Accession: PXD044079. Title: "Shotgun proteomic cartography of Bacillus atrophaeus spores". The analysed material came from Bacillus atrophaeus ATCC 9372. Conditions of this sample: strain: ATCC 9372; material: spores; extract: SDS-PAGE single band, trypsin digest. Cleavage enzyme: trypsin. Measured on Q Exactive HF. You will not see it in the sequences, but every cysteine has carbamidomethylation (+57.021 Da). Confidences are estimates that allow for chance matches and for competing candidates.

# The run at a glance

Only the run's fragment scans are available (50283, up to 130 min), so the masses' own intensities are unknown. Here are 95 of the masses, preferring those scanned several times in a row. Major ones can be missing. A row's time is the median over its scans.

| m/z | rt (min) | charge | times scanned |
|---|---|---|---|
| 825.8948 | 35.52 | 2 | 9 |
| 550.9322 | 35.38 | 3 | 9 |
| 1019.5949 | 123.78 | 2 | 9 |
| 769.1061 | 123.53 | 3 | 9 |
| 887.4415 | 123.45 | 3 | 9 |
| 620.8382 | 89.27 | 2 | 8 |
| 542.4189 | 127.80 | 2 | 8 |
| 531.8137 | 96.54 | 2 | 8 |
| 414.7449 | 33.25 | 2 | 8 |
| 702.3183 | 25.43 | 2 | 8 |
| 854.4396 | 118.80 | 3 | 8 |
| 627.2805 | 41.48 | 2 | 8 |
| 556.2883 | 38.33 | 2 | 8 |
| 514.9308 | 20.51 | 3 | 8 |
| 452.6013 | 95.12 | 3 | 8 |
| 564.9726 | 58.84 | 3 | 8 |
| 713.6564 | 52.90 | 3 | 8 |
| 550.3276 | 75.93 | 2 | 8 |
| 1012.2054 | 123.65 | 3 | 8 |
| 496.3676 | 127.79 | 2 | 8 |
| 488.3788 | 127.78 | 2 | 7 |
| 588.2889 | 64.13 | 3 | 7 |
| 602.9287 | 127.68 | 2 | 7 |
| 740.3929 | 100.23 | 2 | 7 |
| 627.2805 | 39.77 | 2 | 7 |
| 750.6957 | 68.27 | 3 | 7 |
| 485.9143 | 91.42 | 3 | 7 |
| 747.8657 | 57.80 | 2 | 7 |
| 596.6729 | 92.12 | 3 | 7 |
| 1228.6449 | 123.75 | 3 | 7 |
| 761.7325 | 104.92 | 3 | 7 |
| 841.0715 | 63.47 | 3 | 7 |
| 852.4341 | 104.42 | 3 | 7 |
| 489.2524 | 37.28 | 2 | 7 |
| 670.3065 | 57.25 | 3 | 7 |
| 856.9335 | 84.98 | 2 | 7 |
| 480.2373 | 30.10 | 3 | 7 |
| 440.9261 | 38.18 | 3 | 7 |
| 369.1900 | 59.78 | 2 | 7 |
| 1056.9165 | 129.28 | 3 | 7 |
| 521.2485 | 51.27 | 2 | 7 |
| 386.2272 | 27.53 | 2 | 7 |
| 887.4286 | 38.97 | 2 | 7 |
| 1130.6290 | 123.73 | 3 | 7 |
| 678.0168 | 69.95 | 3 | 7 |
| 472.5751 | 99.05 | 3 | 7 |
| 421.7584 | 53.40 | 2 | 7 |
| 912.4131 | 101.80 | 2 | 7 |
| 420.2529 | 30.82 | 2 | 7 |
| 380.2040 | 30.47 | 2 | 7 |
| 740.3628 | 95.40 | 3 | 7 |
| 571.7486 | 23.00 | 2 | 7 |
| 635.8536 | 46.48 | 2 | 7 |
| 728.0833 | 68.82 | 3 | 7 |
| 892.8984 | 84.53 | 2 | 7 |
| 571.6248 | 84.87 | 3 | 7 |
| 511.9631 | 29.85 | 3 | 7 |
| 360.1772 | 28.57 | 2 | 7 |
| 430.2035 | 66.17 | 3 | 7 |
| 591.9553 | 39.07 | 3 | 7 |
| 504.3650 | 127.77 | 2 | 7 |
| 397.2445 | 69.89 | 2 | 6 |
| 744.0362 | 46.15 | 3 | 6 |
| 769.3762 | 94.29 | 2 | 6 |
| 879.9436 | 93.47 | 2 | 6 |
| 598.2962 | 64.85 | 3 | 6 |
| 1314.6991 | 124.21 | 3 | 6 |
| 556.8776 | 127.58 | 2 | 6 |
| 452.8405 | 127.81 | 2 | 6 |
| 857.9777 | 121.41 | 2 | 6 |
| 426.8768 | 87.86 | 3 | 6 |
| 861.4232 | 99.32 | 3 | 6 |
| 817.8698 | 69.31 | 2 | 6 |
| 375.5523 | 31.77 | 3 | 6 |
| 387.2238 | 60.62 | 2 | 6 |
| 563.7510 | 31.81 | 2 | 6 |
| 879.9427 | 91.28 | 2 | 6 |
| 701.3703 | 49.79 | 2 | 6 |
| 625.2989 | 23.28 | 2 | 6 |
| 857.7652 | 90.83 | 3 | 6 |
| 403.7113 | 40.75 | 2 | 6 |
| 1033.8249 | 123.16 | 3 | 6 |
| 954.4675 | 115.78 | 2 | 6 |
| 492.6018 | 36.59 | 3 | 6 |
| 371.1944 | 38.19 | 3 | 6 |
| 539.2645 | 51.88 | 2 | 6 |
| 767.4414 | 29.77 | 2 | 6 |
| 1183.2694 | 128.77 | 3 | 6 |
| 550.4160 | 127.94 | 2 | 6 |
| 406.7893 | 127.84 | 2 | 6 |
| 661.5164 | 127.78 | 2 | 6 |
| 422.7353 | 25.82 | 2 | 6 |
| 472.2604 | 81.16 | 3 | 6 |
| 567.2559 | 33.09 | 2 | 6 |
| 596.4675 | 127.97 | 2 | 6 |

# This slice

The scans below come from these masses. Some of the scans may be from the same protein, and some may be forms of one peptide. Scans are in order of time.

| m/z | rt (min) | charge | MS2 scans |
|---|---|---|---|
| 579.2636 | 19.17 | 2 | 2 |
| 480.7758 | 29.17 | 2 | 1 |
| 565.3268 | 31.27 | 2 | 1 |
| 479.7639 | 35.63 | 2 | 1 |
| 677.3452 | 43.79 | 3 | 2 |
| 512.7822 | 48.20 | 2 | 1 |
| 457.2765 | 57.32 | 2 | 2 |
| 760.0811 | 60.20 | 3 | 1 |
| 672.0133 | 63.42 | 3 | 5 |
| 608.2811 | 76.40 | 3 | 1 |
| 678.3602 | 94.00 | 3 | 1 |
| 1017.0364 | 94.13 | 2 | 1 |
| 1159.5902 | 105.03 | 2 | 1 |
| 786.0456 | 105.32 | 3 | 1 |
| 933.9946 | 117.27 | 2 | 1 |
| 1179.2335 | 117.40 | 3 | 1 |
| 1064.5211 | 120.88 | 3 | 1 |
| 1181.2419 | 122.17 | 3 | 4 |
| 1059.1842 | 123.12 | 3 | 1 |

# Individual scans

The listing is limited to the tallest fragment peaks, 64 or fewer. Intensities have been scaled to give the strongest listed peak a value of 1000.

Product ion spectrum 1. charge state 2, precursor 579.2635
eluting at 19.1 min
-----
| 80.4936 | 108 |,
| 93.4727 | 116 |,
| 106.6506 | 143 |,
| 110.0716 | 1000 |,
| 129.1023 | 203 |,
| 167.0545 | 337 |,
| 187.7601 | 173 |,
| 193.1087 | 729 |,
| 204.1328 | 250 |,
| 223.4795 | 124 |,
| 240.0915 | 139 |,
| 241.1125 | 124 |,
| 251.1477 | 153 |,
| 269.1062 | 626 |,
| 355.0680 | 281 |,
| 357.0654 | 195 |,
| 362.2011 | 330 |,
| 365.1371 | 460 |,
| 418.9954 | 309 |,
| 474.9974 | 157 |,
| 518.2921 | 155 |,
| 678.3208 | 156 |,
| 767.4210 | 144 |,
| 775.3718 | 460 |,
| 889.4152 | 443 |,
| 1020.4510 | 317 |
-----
Candidate: HMNPCGVGTGK (confidence 99%)
Identified fragments: y2 = 204.1328, y4 = 362.2011, y6 = 518.2921, y7 = 678.3208, y8 = 775.3718, y9 = 889.4152, y10 = 1020.4510, b2 = 269.1062, y1-H2O = 129.1023, b3-H2O = 365.1371, a2 = 241.1125, H immonium = 110.0716

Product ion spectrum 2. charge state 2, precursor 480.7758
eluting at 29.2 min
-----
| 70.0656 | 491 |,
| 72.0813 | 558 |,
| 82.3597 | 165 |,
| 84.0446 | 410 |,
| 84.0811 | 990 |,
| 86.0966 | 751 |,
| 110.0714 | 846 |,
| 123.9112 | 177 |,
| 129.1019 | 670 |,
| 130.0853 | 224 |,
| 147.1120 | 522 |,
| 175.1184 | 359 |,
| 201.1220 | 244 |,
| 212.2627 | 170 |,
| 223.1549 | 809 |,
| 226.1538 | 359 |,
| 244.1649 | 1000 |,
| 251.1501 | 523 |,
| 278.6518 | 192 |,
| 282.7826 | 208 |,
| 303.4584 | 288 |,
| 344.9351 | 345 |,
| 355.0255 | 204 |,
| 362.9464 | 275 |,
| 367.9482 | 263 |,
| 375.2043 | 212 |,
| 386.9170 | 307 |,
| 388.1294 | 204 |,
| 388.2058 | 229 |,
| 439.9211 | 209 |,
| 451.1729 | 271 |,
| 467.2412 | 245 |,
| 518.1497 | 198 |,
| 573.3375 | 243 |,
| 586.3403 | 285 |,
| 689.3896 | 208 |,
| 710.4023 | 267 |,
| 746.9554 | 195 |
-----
Candidate: HIHVVMPK (confidence 99%)
Identified fragments: y1 = 147.1120, y2 = 244.1649, y3 = 375.2043, y5 = 573.3375, y6 = 710.4023, b2 = 251.1501, b3 = 388.2058, b5 = 586.3403, y1-H2O = 129.1019, y1-NH3 = 130.0853, y2-H2O = 226.1538, a2 = 223.1549, internal-HVVM = 467.2412, P immonium = 70.0656, V immonium = 72.0813, K-NH3 immonium = 84.0811, L/I immonium = 86.0966, H immonium = 110.0714

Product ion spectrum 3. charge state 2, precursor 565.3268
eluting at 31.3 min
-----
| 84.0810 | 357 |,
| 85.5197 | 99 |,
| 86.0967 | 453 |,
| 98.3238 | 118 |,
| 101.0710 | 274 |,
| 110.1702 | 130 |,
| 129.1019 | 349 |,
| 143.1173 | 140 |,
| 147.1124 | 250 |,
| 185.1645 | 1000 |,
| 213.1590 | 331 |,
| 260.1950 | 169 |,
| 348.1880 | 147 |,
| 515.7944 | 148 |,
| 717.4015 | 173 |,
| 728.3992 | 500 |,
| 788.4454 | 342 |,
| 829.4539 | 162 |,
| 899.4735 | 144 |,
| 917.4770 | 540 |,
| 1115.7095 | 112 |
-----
Candidate: VIEAAKEEIK (confidence 99%)
Identified fragments: y1 = 147.1124, y2 = 260.1950, y6 = 717.4015, y7 = 788.4454, y8 = 917.4770, y9 2+ = 515.7944, b2 = 213.1590, y1-H2O = 129.1019, y8-H2O = 899.4735, a2 = 185.1645, K-NH3 immonium = 84.0810, L/I immonium = 86.0967

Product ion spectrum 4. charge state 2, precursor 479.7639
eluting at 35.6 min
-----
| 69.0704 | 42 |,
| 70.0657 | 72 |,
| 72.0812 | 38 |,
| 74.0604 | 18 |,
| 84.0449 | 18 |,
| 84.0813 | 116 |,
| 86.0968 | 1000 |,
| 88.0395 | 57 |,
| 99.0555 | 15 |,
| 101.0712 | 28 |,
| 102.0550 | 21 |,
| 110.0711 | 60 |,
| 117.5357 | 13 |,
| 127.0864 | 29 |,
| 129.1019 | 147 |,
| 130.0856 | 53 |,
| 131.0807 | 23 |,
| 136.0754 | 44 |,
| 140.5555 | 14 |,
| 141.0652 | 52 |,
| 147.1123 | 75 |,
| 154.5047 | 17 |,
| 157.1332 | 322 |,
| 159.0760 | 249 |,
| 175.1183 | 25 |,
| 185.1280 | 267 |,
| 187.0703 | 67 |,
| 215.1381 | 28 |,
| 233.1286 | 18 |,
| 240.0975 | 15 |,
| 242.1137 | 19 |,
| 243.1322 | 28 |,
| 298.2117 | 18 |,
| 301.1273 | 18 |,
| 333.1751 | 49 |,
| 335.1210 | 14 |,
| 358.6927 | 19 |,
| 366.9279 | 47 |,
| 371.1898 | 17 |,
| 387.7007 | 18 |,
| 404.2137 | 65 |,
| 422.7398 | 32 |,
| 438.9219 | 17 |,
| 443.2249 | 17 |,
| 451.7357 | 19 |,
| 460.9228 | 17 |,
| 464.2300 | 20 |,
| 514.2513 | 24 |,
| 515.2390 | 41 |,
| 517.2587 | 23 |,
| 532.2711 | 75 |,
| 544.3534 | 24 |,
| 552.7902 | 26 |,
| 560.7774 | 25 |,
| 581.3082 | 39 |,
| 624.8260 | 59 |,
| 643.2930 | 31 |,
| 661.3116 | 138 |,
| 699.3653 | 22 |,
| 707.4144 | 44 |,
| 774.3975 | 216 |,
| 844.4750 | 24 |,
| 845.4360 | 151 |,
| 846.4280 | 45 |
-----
Candidate: IAIEQAGEK (confidence 99%)
Identified fragments: y1 = 147.1123, y3 = 333.1751, y4 = 404.2137, y5 = 532.2711, y6 = 661.3116, y7 = 774.3975, y7 2+ = 387.7007, y8 = 845.4360, b2 = 185.1280, b3 = 298.2117, y1-H2O = 129.1019, y1-NH3 = 130.0856, y5-NH3 = 515.2390, a2 = 157.1332, internal-GE-CO = 159.0760, internal-GE = 187.0703, internal-IE-CO = 215.1381, internal-IE = 243.1322, internal-IEQ = 371.1898, E-H2O immonium = 84.0449, K-NH3 immonium = 84.0813, L/I immonium = 86.0968, Q immonium = 101.0712, E immonium = 102.0550

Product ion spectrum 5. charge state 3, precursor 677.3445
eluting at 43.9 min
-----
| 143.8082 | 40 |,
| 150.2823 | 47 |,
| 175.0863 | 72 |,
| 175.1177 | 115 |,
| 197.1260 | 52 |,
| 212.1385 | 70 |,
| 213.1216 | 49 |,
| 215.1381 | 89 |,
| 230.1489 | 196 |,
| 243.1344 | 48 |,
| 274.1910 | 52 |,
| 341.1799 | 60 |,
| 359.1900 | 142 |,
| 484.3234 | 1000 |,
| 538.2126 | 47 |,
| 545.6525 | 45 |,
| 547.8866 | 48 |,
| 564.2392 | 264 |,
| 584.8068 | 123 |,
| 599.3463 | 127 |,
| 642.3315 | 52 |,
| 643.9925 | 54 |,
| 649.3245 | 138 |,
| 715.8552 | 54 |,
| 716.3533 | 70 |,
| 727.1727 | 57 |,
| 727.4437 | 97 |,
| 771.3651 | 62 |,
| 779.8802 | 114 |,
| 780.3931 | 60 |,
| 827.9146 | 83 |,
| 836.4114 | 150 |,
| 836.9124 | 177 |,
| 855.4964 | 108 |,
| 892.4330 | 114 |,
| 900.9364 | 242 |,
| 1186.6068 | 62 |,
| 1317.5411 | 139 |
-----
Candidate: TKEIENEW[Oxidation]EQKDPLVR (confidence 70%)
Identified fragments: y1 = 175.1177, y2 = 274.1910, y4 = 484.3234, y5 = 599.3463, y6 = 727.4437, y7 = 855.4964, y9 = 1186.6068, y12 2+ = 779.8802, y13 2+ = 836.4114, y14 2+ = 900.9364, b2 = 230.1489, b3 = 359.1900, b11 2+ = 716.3533, y9-H2O 2+ = 584.8068, y10-H2O 2+ = 649.3245, y12-NH3 2+ = 771.3651, y13-NH3 2+ = 827.9146, y14-NH3 2+ = 892.4330, b2-H2O = 212.1385, b2-NH3 = 213.1216, b3-H2O = 341.1799, internal-EI-CO = 215.1381, internal-EI = 243.1344, y13 2+ iso1 = 836.9124

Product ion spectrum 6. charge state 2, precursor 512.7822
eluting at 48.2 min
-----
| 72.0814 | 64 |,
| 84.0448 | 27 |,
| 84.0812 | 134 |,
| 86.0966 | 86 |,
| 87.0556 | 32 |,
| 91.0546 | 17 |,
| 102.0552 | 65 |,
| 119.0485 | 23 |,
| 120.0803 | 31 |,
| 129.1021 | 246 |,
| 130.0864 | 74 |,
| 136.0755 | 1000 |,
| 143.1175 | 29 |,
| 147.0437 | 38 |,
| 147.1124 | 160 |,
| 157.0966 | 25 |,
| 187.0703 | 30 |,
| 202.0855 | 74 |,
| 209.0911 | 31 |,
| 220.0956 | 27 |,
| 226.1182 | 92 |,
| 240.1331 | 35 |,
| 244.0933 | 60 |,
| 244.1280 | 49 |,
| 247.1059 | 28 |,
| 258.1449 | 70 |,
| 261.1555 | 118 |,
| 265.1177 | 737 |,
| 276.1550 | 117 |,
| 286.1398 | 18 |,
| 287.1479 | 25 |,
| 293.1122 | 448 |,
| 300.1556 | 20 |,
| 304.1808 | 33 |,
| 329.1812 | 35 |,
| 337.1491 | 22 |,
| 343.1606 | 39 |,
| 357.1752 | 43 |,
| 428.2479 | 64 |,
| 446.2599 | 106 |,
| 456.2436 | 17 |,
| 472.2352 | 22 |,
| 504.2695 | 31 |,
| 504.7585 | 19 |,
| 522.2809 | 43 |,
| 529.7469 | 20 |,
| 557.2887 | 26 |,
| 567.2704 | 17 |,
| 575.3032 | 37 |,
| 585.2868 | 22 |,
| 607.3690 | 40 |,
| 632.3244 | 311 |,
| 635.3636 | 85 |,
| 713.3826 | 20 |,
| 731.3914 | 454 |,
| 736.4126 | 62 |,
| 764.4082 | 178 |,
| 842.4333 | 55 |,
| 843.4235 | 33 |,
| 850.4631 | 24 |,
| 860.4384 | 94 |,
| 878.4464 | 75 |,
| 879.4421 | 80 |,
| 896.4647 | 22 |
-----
Candidate: FRAFLENK (confidence 99%)
Identified fragments: y1 = 147.1124, y2 = 261.1555, b4 = 522.2809, b5 = 635.3636, b6 = 764.4082, b7 = 878.4464, y1-H2O = 129.1021, y1-NH3 = 130.0864, y2-NH3 = 244.1280, b2-NH3 = 287.1479, b7-H2O = 860.4384, a5 = 607.3690, a6 = 736.4126, precursor-NH3 2+ = 504.2695, E-H2O immonium = 84.0448, K-NH3 immonium = 84.0812, L/I immonium = 86.0966, N immonium = 87.0556, E immonium = 102.0552, F immonium = 120.0803, b7 iso1 = 879.4421
Further peaks fit a co-eluting peptide: YEVGEGIEK [z=2] - y2 = 276.1550, b2 = 293.1122, y4 = 446.2599, y5 = 575.3032, y6 = 632.3244, y7 = 731.3914

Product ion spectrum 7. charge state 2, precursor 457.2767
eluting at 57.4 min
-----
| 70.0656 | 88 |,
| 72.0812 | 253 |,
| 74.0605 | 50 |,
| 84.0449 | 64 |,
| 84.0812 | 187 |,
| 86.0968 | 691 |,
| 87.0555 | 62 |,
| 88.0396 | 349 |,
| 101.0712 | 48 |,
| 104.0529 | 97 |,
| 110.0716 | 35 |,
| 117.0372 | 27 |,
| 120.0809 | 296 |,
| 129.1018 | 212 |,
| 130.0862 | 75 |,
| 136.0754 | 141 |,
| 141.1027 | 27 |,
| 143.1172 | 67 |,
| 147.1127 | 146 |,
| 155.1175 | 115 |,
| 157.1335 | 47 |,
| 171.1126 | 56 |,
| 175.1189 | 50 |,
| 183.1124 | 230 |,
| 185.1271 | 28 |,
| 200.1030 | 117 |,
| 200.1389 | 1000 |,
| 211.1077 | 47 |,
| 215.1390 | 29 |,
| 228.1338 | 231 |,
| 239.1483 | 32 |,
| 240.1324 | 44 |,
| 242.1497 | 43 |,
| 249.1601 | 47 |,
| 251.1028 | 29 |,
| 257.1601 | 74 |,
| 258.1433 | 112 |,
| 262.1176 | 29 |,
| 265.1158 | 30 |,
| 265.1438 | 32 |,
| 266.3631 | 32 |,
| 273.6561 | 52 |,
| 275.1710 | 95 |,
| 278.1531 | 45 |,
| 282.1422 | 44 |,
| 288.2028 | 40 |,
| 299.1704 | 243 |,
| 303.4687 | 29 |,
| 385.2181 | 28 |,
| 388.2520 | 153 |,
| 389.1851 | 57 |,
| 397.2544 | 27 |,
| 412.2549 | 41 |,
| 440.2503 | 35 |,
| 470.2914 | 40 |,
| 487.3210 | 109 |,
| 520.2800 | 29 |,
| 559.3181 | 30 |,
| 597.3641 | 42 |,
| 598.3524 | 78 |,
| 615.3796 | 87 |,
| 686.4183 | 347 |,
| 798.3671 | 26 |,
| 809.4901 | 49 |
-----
Candidate: NLAQVLQK (confidence 99%)
Identified fragments: y1 = 147.1127, y2 = 275.1710, y3 = 388.2520, y4 = 487.3210, y5 = 615.3796, y6 = 686.4183, b2 = 228.1338, b3 = 299.1704, y1-H2O = 129.1018, y1-NH3 = 130.0862, y2-H2O = 257.1601, y2-NH3 = 258.1433, y4-NH3 = 470.2914, y5-NH3 = 598.3524, b2-NH3 = 211.1077, b3-NH3 = 282.1422, a1 = 87.0555, a2 = 200.1389, internal-LA-CO = 157.1335, internal-LA = 185.1271, internal-AQ = 200.1030, internal-LQ = 242.1497, internal-LAQV = 412.2549, V immonium = 72.0812, Q-NH3 immonium = 84.0449, K-NH3 immonium = 84.0812, L/I immonium = 86.0968, Q immonium = 101.0712

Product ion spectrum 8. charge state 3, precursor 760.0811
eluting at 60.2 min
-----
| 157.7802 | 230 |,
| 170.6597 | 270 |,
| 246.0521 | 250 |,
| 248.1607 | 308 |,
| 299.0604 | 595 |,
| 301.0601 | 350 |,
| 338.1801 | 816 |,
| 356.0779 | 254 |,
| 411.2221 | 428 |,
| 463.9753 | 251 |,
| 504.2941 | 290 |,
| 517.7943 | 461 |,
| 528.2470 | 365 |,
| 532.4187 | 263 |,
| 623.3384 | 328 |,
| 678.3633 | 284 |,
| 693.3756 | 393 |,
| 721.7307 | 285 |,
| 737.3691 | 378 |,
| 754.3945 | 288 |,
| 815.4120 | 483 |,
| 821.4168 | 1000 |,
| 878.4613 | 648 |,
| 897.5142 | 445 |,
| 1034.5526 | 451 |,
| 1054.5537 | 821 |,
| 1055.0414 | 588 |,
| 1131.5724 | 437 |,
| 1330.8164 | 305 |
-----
Candidate: VASLALRGEHINDQHIIYTK (confidence 90%)
Identified fragments: y2 = 248.1607, y3 = 411.2221, y9 = 1131.5724, y18 2+ = 1054.5537, b9 = 897.5142, b10 2+ = 517.7943, b15 2+ = 821.4168, precursor-NH3 3+ = 754.3945

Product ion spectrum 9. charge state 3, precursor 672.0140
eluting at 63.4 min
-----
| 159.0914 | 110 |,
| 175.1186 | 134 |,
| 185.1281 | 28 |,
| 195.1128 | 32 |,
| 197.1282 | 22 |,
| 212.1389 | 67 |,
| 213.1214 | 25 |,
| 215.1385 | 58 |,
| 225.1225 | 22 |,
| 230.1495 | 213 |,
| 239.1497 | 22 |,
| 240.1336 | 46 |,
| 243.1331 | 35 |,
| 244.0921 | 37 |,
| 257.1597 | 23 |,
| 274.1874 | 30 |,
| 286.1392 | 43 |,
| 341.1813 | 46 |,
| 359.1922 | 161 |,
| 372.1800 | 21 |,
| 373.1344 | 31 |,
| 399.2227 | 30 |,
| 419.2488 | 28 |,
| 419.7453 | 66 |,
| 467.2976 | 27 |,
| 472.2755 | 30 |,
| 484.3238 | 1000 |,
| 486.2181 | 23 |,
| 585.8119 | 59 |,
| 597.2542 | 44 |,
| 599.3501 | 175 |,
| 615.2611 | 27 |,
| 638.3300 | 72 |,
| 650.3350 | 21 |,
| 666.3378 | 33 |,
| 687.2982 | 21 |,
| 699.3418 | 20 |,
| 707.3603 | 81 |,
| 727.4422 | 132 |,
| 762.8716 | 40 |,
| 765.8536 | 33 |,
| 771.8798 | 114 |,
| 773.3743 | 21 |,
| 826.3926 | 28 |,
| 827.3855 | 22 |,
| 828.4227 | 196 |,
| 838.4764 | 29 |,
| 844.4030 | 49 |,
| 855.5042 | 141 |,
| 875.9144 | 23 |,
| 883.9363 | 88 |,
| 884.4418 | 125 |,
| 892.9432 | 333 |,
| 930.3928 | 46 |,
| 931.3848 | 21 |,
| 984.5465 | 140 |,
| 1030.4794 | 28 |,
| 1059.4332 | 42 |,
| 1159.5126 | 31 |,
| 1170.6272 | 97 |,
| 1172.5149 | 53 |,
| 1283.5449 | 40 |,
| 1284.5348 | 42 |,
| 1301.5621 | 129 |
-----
Candidate: TKEIENEWEQKDPLVR (confidence 99%)
Identified fragments: y1 = 175.1186, y2 = 274.1874, y4 = 484.3238, y5 = 599.3501, y6 = 727.4422, y7 = 855.5042, y8 = 984.5465, y9 = 1170.6272, y9 2+ = 585.8119, y10 2+ = 650.3350, y11 2+ = 707.3603, y12 2+ = 771.8798, y13 2+ = 828.4227, y14 2+ = 892.9432, y15 3+ = 638.3300, b2 = 230.1495, b3 = 359.1922, b4 = 472.2755, b7 = 844.4030, b8 = 1030.4794, b12 2+ = 765.8536, y2-NH3 = 257.1597, y4-NH3 = 467.2976, y7-NH3 = 838.4764, y7-H2O 2+ = 419.2488, y7-NH3 2+ = 419.7453, y12-H2O 2+ = 762.8716, y14-H2O 2+ = 883.9363, b2-H2O = 212.1389, b2-NH3 = 213.1214, b3-H2O = 341.1813, b7-H2O = 826.3926, b11-H2O 2+ = 699.3418, precursor-NH3 3+ = 666.3378, internal-EI-CO = 215.1385, internal-EI-H2O = 225.1225, internal-EI = 243.1331, internal-EN = 244.0921, internal-ENE = 373.1344, internal-EIEN = 486.2181, W immonium = 159.0914, y14-H2O 2+ iso1 = 884.4418

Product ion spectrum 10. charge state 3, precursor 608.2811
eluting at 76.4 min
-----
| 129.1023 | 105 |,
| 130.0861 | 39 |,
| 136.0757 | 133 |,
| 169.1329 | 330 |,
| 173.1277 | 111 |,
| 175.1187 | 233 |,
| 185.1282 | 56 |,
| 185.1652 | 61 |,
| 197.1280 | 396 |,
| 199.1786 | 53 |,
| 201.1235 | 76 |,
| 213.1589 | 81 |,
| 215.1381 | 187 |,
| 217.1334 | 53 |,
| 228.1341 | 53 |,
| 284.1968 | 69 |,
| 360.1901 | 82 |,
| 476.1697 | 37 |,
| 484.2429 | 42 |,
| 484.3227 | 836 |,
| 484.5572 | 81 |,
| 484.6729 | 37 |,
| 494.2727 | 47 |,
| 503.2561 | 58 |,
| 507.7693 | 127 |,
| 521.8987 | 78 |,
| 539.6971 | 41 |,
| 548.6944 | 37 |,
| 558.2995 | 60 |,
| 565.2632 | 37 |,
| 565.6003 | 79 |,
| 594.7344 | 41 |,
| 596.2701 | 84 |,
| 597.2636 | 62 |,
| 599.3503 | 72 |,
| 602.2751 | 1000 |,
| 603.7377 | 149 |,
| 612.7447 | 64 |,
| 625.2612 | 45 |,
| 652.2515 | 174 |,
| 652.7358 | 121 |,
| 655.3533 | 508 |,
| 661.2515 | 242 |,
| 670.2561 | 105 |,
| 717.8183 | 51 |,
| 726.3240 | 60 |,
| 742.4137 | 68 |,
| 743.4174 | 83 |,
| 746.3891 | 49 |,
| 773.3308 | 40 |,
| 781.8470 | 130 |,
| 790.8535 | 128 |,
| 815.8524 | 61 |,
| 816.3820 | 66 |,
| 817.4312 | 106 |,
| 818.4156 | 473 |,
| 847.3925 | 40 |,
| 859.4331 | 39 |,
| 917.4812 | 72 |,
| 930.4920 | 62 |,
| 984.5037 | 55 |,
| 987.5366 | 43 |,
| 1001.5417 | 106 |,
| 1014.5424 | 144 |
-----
Candidate: EIENEWEQKDPLVR + a calcium ion in place of two protons (+37.947 Da) (site open) (confidence 40%)
Identified fragments: y1 = 175.1187, y4 = 484.3227, y5 = 599.3503, y11 3+ = 484.5572, y12 2+ = 790.8535, y13 2+ = 847.3925, y13 3+ = 565.2632, b9 2+ = 612.7447, b10 2+ = 670.2561, y11-NH3 2+ = 717.8183, y12-H2O 2+ = 781.8470, b9-H2O 2+ = 603.7377, b10-H2O 2+ = 661.2515, b13-H2O 2+ = 815.8524, a2 = 215.1381, precursor-H2O 3+ = 602.2751, internal-LV-CO = 185.1652, internal-LV = 213.1589

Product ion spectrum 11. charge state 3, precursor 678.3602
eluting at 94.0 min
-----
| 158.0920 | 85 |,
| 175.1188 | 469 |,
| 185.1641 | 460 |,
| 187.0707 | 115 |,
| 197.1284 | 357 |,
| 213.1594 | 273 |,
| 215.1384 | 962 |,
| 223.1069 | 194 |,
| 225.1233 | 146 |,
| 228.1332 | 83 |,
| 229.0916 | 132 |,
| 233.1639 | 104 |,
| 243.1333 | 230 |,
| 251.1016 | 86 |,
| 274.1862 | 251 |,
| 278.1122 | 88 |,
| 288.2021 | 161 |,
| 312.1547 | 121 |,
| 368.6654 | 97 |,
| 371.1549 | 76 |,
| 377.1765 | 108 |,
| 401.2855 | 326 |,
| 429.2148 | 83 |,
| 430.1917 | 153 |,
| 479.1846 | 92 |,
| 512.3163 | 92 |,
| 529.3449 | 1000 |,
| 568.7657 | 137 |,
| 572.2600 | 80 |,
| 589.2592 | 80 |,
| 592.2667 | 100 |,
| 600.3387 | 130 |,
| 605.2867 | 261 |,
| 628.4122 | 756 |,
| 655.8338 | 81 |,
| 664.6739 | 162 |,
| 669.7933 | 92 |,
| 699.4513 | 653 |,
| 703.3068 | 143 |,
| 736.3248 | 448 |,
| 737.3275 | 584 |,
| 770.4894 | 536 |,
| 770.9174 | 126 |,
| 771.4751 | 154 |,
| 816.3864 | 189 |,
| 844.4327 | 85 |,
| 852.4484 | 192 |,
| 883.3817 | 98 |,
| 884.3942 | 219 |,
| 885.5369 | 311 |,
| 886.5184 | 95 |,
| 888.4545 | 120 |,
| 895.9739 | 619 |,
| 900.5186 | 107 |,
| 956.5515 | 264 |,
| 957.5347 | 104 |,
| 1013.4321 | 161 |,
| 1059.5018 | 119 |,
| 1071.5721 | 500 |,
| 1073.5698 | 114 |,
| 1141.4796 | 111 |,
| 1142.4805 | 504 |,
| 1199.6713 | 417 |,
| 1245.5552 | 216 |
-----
Candidate: ELSYNNIKDADAAVQIIR (confidence 99%)
Identified fragments: y1 = 175.1188, y2 = 288.2021, y3 = 401.2855, y4 = 529.3449, y5 = 628.4122, y6 = 699.4513, y7 = 770.4894, y9 = 956.5515, y10 = 1071.5721, y11 = 1199.6713, y11 2+ = 600.3387, y14 2+ = 770.9174, y15 2+ = 852.4484, y16 2+ = 895.9739, b2 = 243.1333, y1-NH3 = 158.0920, y4-NH3 = 512.3163, b2-H2O = 225.1233, b3-H2O = 312.1547, b5-H2O = 589.2592, b6-H2O = 703.3068, b7-H2O = 816.3864, b9-H2O = 1059.5018, a2 = 215.1384, internal-DA = 187.0707, internal-SY-CO = 223.1069, internal-NI = 228.1332, internal-NN = 229.0916, internal-SY = 251.1016, internal-YN = 278.1122, internal-KDAD = 430.1917, internal-SYNN = 479.1846

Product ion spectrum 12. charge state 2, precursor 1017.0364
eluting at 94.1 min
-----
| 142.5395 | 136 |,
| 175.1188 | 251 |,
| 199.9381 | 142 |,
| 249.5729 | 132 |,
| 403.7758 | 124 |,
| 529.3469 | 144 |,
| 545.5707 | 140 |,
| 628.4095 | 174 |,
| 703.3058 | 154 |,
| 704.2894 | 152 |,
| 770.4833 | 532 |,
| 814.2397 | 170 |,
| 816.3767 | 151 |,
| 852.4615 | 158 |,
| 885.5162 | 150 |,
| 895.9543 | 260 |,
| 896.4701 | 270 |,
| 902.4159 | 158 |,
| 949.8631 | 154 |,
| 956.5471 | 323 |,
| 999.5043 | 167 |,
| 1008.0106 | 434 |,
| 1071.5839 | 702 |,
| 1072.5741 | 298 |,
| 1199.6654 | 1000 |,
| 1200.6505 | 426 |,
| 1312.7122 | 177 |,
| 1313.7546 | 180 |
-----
Same neutral mass as scan 11, at another charge and at about the same time. The peaks in common include scan 11's y1, y4, y5, y7, y9, y10, y11 and y15 2+.
Candidate: ELSYNNIKDADAAVQIIR (confidence 99%)
Identified fragments: y1 = 175.1188, y4 = 529.3469, y5 = 628.4095, y7 = 770.4833, y8 = 885.5162, y9 = 956.5471, y10 = 1071.5839, y11 = 1199.6654, y15 2+ = 852.4615, b6-H2O = 703.3058, b6-NH3 = 704.2894, b7-H2O = 816.3767

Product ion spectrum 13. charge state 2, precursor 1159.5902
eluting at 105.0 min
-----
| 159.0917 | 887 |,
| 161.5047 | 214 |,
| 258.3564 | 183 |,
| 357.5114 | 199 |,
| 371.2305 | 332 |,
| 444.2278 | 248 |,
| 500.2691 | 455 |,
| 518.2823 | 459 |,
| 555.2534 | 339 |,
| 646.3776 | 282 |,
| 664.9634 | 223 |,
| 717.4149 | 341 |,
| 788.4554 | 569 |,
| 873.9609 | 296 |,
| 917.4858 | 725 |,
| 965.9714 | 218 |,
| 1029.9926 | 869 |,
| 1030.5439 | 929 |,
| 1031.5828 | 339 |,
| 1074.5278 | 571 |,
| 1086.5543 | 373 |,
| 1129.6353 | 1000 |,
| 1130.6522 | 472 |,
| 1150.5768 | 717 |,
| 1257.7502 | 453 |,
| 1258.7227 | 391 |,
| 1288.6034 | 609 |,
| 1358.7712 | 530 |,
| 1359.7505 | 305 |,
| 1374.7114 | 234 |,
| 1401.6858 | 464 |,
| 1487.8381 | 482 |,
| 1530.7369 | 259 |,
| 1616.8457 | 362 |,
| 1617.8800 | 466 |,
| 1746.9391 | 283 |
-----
Against scan 3, the neutral mass is about 1188.53 Da heavier. The peaks in common include scan 3's y6, y7 and y8. Shifted by that mass: scan 3's b2 to 1401.6858 (b12 here).
Candidate: GLWSEEEETKVIEAAKEEIK (confidence 99%)
Identified fragments: y4 = 518.2823, y5 = 646.3776, y6 = 717.4149, y7 = 788.4554, y8 = 917.4858, y10 = 1129.6353, y11 = 1257.7502, y12 = 1358.7712, y13 = 1487.8381, y14 = 1616.8457, y18 2+ = 1074.5278, b4 = 444.2278, b11 = 1288.6034, b12 = 1401.6858, b13 = 1530.7369, b18 2+ = 1029.9926, b19 2+ = 1086.5543, y3-H2O = 371.2305, y4-H2O = 500.2691, b5-H2O = 555.2534, precursor-H2O 2+ = 1150.5768, W immonium = 159.0917

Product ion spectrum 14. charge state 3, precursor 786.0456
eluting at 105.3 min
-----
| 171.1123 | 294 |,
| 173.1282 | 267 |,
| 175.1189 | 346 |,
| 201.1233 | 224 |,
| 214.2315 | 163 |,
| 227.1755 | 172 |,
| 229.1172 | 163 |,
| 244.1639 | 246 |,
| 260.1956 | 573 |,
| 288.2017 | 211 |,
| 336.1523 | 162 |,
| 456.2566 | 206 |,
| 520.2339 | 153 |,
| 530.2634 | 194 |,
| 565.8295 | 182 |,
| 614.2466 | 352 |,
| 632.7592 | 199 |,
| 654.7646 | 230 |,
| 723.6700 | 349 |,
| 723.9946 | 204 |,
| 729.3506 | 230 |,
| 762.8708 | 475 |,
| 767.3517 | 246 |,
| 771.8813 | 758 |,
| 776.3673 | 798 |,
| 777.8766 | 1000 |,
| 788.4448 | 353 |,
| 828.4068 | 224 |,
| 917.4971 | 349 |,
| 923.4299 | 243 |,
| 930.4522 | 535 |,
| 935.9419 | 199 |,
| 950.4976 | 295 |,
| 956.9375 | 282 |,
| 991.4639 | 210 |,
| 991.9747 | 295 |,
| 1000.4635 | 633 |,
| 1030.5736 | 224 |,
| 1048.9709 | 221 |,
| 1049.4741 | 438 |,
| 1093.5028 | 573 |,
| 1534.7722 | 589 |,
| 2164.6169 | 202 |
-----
Candidate: GLWSEEEETKVIEAAKEEIK and a calcium ion in place of two protons (+37.947 Da), position not fixed by the fragments (confidence 40%)
Identified fragments: y2 = 260.1956, y7 = 788.4448, y8 = 917.4971, y9 = 1030.5736, y17 2+ = 1000.4635, y18 2+ = 1093.5028, b2 = 171.1123, b10 2+ = 614.2466, b18 2+ = 1048.9709, y17-H2O 2+ = 991.4639, y17-NH3 2+ = 991.9747, b11-H2O 2+ = 654.7646, b18 2+ iso1 = 1049.4741

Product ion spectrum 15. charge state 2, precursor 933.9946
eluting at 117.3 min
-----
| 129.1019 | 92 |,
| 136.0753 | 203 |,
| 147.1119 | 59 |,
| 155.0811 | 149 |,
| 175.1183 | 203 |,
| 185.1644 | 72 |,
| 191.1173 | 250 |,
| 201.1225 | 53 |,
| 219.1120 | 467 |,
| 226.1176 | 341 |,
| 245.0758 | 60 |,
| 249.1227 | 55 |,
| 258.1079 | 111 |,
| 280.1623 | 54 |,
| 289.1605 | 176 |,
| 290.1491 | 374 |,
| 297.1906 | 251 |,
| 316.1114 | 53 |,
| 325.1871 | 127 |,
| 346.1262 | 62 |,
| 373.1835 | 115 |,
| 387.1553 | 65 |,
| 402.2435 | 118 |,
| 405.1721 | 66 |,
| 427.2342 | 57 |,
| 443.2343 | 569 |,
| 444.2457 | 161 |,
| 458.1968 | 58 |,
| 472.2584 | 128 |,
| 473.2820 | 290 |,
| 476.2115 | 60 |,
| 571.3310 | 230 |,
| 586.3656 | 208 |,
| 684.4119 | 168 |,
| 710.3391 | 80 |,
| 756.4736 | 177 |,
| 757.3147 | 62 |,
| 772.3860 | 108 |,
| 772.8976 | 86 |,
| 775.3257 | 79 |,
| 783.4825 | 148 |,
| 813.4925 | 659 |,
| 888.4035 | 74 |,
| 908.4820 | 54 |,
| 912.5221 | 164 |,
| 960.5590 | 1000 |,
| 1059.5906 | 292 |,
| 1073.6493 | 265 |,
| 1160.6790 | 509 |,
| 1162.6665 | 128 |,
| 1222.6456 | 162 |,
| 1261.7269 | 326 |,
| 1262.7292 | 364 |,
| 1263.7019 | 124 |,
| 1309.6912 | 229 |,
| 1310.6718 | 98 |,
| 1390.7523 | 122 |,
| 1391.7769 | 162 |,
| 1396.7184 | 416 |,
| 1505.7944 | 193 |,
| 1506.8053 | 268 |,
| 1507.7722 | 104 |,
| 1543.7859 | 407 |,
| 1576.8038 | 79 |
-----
Candidate: AFAADETSIFGGIIALNR picked at isotope +1 (confidence 99%)
Identified fragments: y1 = 175.1183, y2 = 289.1605, y3 = 402.2435, y4 = 473.2820, y5 = 586.3656, y7 = 756.4736, y8 = 813.4925, y9 = 960.5590, y10 = 1073.6493, y11 = 1160.6790, y12 = 1261.7269, y13 = 1390.7523, y14 = 1505.7944, b2 = 219.1120, b3 = 290.1491, b5 = 476.2115, b5-H2O = 458.1968, b8-H2O = 775.3257, b9-H2O = 888.4035, a2 = 191.1173, internal-SI = 201.1225, internal-DE = 245.0758, internal-AAD = 258.1079, internal-ADE = 316.1114, internal-DET = 346.1262, y12 iso1 = 1262.7292, y14 iso1 = 1506.8053

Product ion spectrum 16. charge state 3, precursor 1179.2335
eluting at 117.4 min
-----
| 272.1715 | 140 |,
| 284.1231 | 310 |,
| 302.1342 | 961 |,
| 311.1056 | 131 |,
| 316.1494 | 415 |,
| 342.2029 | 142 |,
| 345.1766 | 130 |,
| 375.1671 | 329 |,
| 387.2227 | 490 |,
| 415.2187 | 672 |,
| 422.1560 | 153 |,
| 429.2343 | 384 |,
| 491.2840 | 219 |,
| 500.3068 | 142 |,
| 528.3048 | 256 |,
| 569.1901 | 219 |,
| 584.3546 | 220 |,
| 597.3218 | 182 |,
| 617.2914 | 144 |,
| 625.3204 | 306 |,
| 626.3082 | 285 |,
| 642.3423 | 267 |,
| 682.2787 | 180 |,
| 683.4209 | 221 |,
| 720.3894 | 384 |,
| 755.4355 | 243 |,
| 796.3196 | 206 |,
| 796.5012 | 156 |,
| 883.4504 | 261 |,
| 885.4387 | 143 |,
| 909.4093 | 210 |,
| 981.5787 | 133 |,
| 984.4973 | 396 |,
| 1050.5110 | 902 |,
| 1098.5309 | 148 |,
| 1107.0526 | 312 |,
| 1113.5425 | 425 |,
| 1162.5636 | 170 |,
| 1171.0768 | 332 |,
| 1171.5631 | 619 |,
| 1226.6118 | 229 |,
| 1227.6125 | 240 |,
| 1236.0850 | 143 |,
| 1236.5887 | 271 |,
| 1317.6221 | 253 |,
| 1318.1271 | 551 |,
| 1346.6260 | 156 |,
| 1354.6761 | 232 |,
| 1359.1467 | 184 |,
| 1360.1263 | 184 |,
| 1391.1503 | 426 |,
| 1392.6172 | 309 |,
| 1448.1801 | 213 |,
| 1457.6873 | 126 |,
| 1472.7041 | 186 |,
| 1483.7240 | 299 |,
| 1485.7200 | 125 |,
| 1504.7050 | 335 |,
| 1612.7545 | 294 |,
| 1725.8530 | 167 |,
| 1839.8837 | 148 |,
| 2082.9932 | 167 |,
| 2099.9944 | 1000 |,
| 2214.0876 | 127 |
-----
Candidate: VSDLINIM[Oxidation]YEELPYNLEEQLETYTQKESK (confidence 90%)
Identified fragments: y4 = 491.2840, y6 = 720.3894, y7 = 883.4504, y8 = 984.4973, y9 = 1113.5425, y10 = 1226.6118, y11 = 1354.6761, y12 = 1483.7240, y13 = 1612.7545, y14 = 1725.8530, y15 = 1839.8837, y17 = 2099.9944, y17 2+ = 1050.5110, y18 2+ = 1107.0526, y19 2+ = 1171.5631, y20 2+ = 1236.0850, y21 2+ = 1317.6221, y22 2+ = 1391.1503, y24 2+ = 1504.7050, b3 = 302.1342, b4 = 415.2187, b5 = 528.3048, b6 = 642.3423, b7 = 755.4355, y3-H2O = 345.1766, y17-NH3 = 2082.9932, y18-NH3 2+ = 1098.5309, y19-H2O 2+ = 1162.5636, y22-CH4SO 2+ = 1359.1467, y24-CH4SO 2+ = 1472.7041, b3-H2O = 284.1231, b6-NH3 = 625.3204, b8-NH3 = 885.4387, a4 = 387.2227, a5 = 500.3068, internal-M[Oxidation]Y = 311.1056, internal-SDL = 316.1494, internal-DLI = 342.2029, internal-NIM[Oxidation] = 375.1671, internal-YEE = 422.1560, internal-SDLI = 429.2343, internal-M[Oxidation]YEE = 569.1901, internal-PYNLE = 617.2914, y10 iso1 = 1227.6125, y20 2+ iso1 = 1236.5887, y21 2+ iso1 = 1318.1271

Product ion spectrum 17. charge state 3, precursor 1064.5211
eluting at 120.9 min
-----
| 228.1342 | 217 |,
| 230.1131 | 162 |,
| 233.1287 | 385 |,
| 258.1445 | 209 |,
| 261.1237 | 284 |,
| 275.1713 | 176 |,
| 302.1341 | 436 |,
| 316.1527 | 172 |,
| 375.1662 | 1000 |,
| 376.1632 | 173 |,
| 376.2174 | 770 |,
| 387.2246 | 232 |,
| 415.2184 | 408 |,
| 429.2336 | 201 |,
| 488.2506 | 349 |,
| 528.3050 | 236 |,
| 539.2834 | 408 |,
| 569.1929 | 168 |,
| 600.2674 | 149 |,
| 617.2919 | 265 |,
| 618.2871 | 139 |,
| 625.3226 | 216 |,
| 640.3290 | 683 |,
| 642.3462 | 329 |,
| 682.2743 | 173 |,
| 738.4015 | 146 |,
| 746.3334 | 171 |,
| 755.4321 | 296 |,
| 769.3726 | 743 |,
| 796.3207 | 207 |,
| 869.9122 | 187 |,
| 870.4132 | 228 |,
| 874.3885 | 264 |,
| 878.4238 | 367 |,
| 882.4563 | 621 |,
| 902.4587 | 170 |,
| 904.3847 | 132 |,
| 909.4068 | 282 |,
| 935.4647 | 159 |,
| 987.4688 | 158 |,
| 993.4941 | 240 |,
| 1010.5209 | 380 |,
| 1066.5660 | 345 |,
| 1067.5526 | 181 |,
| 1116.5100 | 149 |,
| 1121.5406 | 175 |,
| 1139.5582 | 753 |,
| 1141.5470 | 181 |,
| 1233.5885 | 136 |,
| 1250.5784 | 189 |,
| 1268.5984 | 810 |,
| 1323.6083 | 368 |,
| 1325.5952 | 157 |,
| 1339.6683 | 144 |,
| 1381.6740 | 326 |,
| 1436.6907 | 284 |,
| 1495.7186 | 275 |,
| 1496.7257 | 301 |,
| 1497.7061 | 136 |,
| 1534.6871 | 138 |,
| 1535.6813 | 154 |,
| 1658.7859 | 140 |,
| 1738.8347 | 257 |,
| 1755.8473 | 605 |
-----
Relative to scan 16, this peptide measures about 344.14 Da lighter. The peaks in common include that scan's b3, b4, b5, b6 and b7. Shifted by that mass: scan 16's y10 to 882.4563 (y7 here), y11 to 1010.5209 (y8 here), y13 to 1268.5984 (y10 here), y15 to 1495.7186 (y12 here), y17 to 1755.8473 (y14 here).
Candidate: VSDLINIM[Oxidation]YEELPYNLEEQLETYTQK (confidence 99%)
Identified fragments: y2 = 275.1713, y3 = 376.2174, y4 = 539.2834, y5 = 640.3290, y6 = 769.3726, y7 = 882.4563, y8 = 1010.5209, y9 = 1139.5582, y10 = 1268.5984, y11 = 1381.6740, y12 = 1495.7186, y13 = 1658.7859, y14 = 1755.8473, y14 2+ = 878.4238, b3 = 302.1341, b4 = 415.2184, b5 = 528.3050, b6 = 642.3462, b7 = 755.4321, b8 = 902.4587, b11 = 1323.6083, b12 = 1436.6907, y2-NH3 = 258.1445, y8-NH3 = 993.4941, y9-H2O = 1121.5406, y10-H2O = 1250.5784, y14-NH3 = 1738.8347, y14-NH3 2+ = 869.9122, b6-NH3 = 625.3226, b7-NH3 = 738.4015, a4 = 387.2246, internal-IN = 228.1342, internal-TQ = 230.1131, internal-PY-CO = 233.1287, internal-PY = 261.1237, internal-SDL = 316.1527, internal-NIM[Oxidation] = 375.1662, internal-SDLI = 429.2336, internal-INIM[Oxidation] = 488.2506, internal-M[Oxidation]YEE = 569.1929, internal-PYNLE = 617.2919, internal-PYNLEE = 746.3334, y14-NH3 2+ iso1 = 870.4132, y12 iso1 = 1496.7257

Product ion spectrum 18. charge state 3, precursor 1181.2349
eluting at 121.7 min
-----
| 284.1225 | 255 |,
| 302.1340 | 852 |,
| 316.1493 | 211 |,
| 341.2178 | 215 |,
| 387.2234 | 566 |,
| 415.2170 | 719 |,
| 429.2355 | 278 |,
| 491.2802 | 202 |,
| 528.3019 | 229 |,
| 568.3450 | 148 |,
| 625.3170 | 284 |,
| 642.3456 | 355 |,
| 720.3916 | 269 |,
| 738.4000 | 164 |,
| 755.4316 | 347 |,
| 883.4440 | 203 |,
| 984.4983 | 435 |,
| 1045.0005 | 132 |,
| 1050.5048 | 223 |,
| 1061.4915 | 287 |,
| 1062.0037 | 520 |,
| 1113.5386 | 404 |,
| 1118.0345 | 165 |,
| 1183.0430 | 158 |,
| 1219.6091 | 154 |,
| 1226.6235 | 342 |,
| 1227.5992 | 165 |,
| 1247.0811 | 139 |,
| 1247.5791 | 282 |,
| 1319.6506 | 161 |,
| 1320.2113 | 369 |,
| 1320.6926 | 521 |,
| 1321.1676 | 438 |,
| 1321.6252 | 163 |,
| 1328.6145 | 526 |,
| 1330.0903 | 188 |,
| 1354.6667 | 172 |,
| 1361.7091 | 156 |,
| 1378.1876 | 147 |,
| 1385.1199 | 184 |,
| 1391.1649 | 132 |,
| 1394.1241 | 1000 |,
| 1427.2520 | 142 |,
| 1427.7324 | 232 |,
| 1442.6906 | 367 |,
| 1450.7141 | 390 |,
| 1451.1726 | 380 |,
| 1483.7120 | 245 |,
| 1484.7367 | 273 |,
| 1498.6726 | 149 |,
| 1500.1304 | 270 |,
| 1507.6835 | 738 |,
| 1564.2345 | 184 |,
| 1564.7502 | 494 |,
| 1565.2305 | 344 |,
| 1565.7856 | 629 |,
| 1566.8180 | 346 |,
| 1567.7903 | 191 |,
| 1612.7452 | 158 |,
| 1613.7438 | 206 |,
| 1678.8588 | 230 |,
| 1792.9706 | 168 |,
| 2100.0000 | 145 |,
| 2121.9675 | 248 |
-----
Compared with scan 16, this peptide measures about 6.00 Da heavier. Recurring here: that scan's y8, y9, y10, y11, y12, y13, y17 and y17 2+. Moved by the same mass, divided by the ion's charge: scan 16's y22 2+ to 1394.1241, y24 2+ to 1507.6835.
Candidate: VSDLINIMYEELPYNLEEQLETYTQKESK and a sodium ion in place of a proton (+21.982 Da), position not fixed by the fragments (confidence 90%)
Identified fragments: y4 = 491.2802, y6 = 720.3916, y7 = 883.4440, y8 = 984.4983, y9 = 1113.5386, y10 = 1226.6235, y11 = 1354.6667, y12 = 1483.7120, y13 = 1612.7452, y17 = 2100.0000, y17 2+ = 1050.5048, y20 2+ = 1247.0811, y21 2+ = 1328.6145, y22 2+ = 1394.1241, y24 2+ = 1507.6835, y25 2+ = 1564.2345, b3 = 302.1340, b4 = 415.2170, b5 = 528.3019, b6 = 642.3456, b7 = 755.4316, b12 = 1442.6906, y22-H2O 2+ = 1385.1199, y24-H2O 2+ = 1498.6726, b3-H2O = 284.1225, b6-NH3 = 625.3170, b7-NH3 = 738.4000, a4 = 387.2234, internal-SDL = 316.1493, internal-LIN = 341.2178, internal-SDLI = 429.2355, y20 2+ iso1 = 1247.5791, y13 iso1 = 1613.7438

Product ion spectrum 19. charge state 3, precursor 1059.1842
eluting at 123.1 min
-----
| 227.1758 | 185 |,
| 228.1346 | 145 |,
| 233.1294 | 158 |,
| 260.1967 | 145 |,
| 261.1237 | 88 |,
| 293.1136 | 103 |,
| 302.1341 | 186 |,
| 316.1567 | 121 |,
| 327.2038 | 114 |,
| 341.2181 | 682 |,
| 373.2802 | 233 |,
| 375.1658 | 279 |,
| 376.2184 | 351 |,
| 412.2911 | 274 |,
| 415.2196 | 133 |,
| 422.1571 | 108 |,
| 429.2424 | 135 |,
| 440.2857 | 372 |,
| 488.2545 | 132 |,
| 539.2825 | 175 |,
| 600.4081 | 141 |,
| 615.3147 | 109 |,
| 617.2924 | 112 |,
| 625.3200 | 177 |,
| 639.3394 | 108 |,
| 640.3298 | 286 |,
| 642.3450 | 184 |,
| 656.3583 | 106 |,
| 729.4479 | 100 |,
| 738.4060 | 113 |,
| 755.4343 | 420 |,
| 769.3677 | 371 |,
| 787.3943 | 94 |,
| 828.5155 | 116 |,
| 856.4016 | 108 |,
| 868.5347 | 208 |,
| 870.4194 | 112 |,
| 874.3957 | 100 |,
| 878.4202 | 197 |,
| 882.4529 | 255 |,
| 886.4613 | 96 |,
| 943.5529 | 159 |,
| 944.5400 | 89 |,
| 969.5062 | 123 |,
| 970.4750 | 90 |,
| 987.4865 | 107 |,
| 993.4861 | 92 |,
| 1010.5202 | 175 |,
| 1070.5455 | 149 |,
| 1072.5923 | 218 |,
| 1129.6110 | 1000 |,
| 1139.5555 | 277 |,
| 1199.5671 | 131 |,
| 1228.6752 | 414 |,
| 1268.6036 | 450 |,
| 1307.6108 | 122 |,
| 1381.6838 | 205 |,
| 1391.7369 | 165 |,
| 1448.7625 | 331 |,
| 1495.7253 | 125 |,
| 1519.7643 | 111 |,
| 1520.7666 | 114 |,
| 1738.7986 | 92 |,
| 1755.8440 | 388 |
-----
Relative to scan 17, this peptide measures about 16.01 Da lighter. Recurring here: that scan's y7, y8, y9, y10, y11, y12, y14 and y14 2+. Moved by the same mass: that scan's b8 to 886.4613, b11 to 1307.6108.
Candidate: VSDLINIMYEELPYNLEEQLETYTQK (confidence 99%)
Identified fragments: y3 = 376.2184, y4 = 539.2825, y5 = 640.3298, y6 = 769.3677, y7 = 882.4529, y8 = 1010.5202, y9 = 1139.5555, y10 = 1268.6036, y11 = 1381.6838, y12 = 1495.7253, y14 = 1755.8440, y14 2+ = 878.4202, b3 = 302.1341, b4 = 415.2196, b6 = 642.3450, b7 = 755.4343, b8 = 886.4613, b11 = 1307.6108, y8-NH3 = 993.4861, y14-NH3 = 1738.7986, b6-NH3 = 625.3200, b7-NH3 = 738.4060, internal-PYN = 375.1658, internal-YEE = 422.1571, internal-PYNLE = 617.2924
Further peaks fit a co-eluting peptide: ILNVPFAIADATSLTEAGYVGEDVENILLK [z=3] - b2 = 227.1758, y2 = 260.1967, b3 = 341.2181, y3 = 373.2802, b4 = 440.2857, y5 = 600.4081, y6 = 729.4479, y7 = 828.5155, y9 = 1072.5923, y10 = 1129.6110, y11 = 1228.6752, y12 = 1391.7369, y13 = 1448.7625

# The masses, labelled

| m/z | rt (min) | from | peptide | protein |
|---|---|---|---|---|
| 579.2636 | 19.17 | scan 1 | HMNPCGVGTGK | purH |
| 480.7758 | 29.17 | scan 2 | HIHVVMPK | Lipid kinase (A0ABM5LTP7) |
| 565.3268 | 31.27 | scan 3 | VIEAAKEEIK | Pyruvate dehydrogenase E1 component subunit alpha (A0ABN3Z841) |
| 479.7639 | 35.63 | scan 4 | IAIEQAGEK | purH |
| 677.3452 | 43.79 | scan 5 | TKEIENEW[Oxidation]EQKDPLVR (uncertain) | Pyruvate dehydrogenase E1 component subunit alpha (A0ABN3Z841), if the peptide is right |
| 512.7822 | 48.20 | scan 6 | FRAFLENK | Pyruvate dehydrogenase E1 component subunit alpha (A0ABN3Z841) |
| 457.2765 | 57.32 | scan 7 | NLAQVLQK | Lipid kinase (A0ABM5LTP7) |
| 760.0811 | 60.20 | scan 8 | VASLALRGEHINDQHIIYTK | Lipid kinase (A0ABM5LTP7) |
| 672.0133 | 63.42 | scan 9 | TKEIENEWEQKDPLVR | Pyruvate dehydrogenase E1 component subunit alpha (A0ABN3Z841) |
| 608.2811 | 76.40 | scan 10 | EIENEWEQKDPLVR with a calcium ion in place of two protons (+37.947 Da) (unlocalised) (only a guess) | Pyruvate dehydrogenase E1 component subunit alpha (A0ABN3Z841), if the peptide is right |
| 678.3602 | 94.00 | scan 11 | ELSYNNIKDADAAVQIIR | purH |
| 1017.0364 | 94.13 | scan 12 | ELSYNNIKDADAAVQIIR | purH |
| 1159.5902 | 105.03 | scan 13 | GLWSEEEETKVIEAAKEEIK | Pyruvate dehydrogenase E1 component subunit alpha (A0ABN3Z841) |
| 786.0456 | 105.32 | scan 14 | GLWSEEEETKVIEAAKEEIK + a calcium ion in place of two protons (+37.947 Da) (site open) (only a guess) | Pyruvate dehydrogenase E1 component subunit alpha (A0ABN3Z841), if the peptide is right |
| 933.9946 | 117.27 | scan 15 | AFAADETSIFGGIIALNR picked at isotope +1 | purH |
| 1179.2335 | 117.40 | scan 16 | VSDLINIM[Oxidation]YEELPYNLEEQLETYTQKESK | Pyruvate dehydrogenase E1 component subunit alpha (A0ABN3Z841) |
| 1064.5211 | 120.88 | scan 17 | VSDLINIM[Oxidation]YEELPYNLEEQLETYTQK | Pyruvate dehydrogenase E1 component subunit alpha (A0ABN3Z841) |
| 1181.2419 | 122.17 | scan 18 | VSDLINIMYEELPYNLEEQLETYTQKESK + a sodium ion in place of a proton (+21.982 Da) (site open) | Pyruvate dehydrogenase E1 component subunit alpha (A0ABN3Z841) |
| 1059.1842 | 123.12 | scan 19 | VSDLINIMYEELPYNLEEQLETYTQK | Pyruvate dehydrogenase E1 component subunit alpha (A0ABN3Z841) |

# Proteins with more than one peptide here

- Scans 1, 4, 11, 12 and 15: 4 peptides of Bifunctional purine biosynthesis protein PurH (purH, A0ABM5LTC5). These scans cover residues 246-263, 275-285, 294-311 and 442-450 of its 512 residues.
- Scans 2, 7 and 8: 3 peptides of Lipid kinase (BATR1942_00895, A0ABM5LTP7). These scans cover residues 20-27, 235-254 and 288-295 of its 303 residues.
- Scans 3, 6, 9, 13, 16, 17, 18 and 19: 6 peptides of Pyruvate dehydrogenase E1 component subunit alpha (BATR1942_05060, A0ABN3Z841). These scans cover residues 286-329 and 343-371 of its 371 residues. Scans 5, 10 and 14 may belong here too.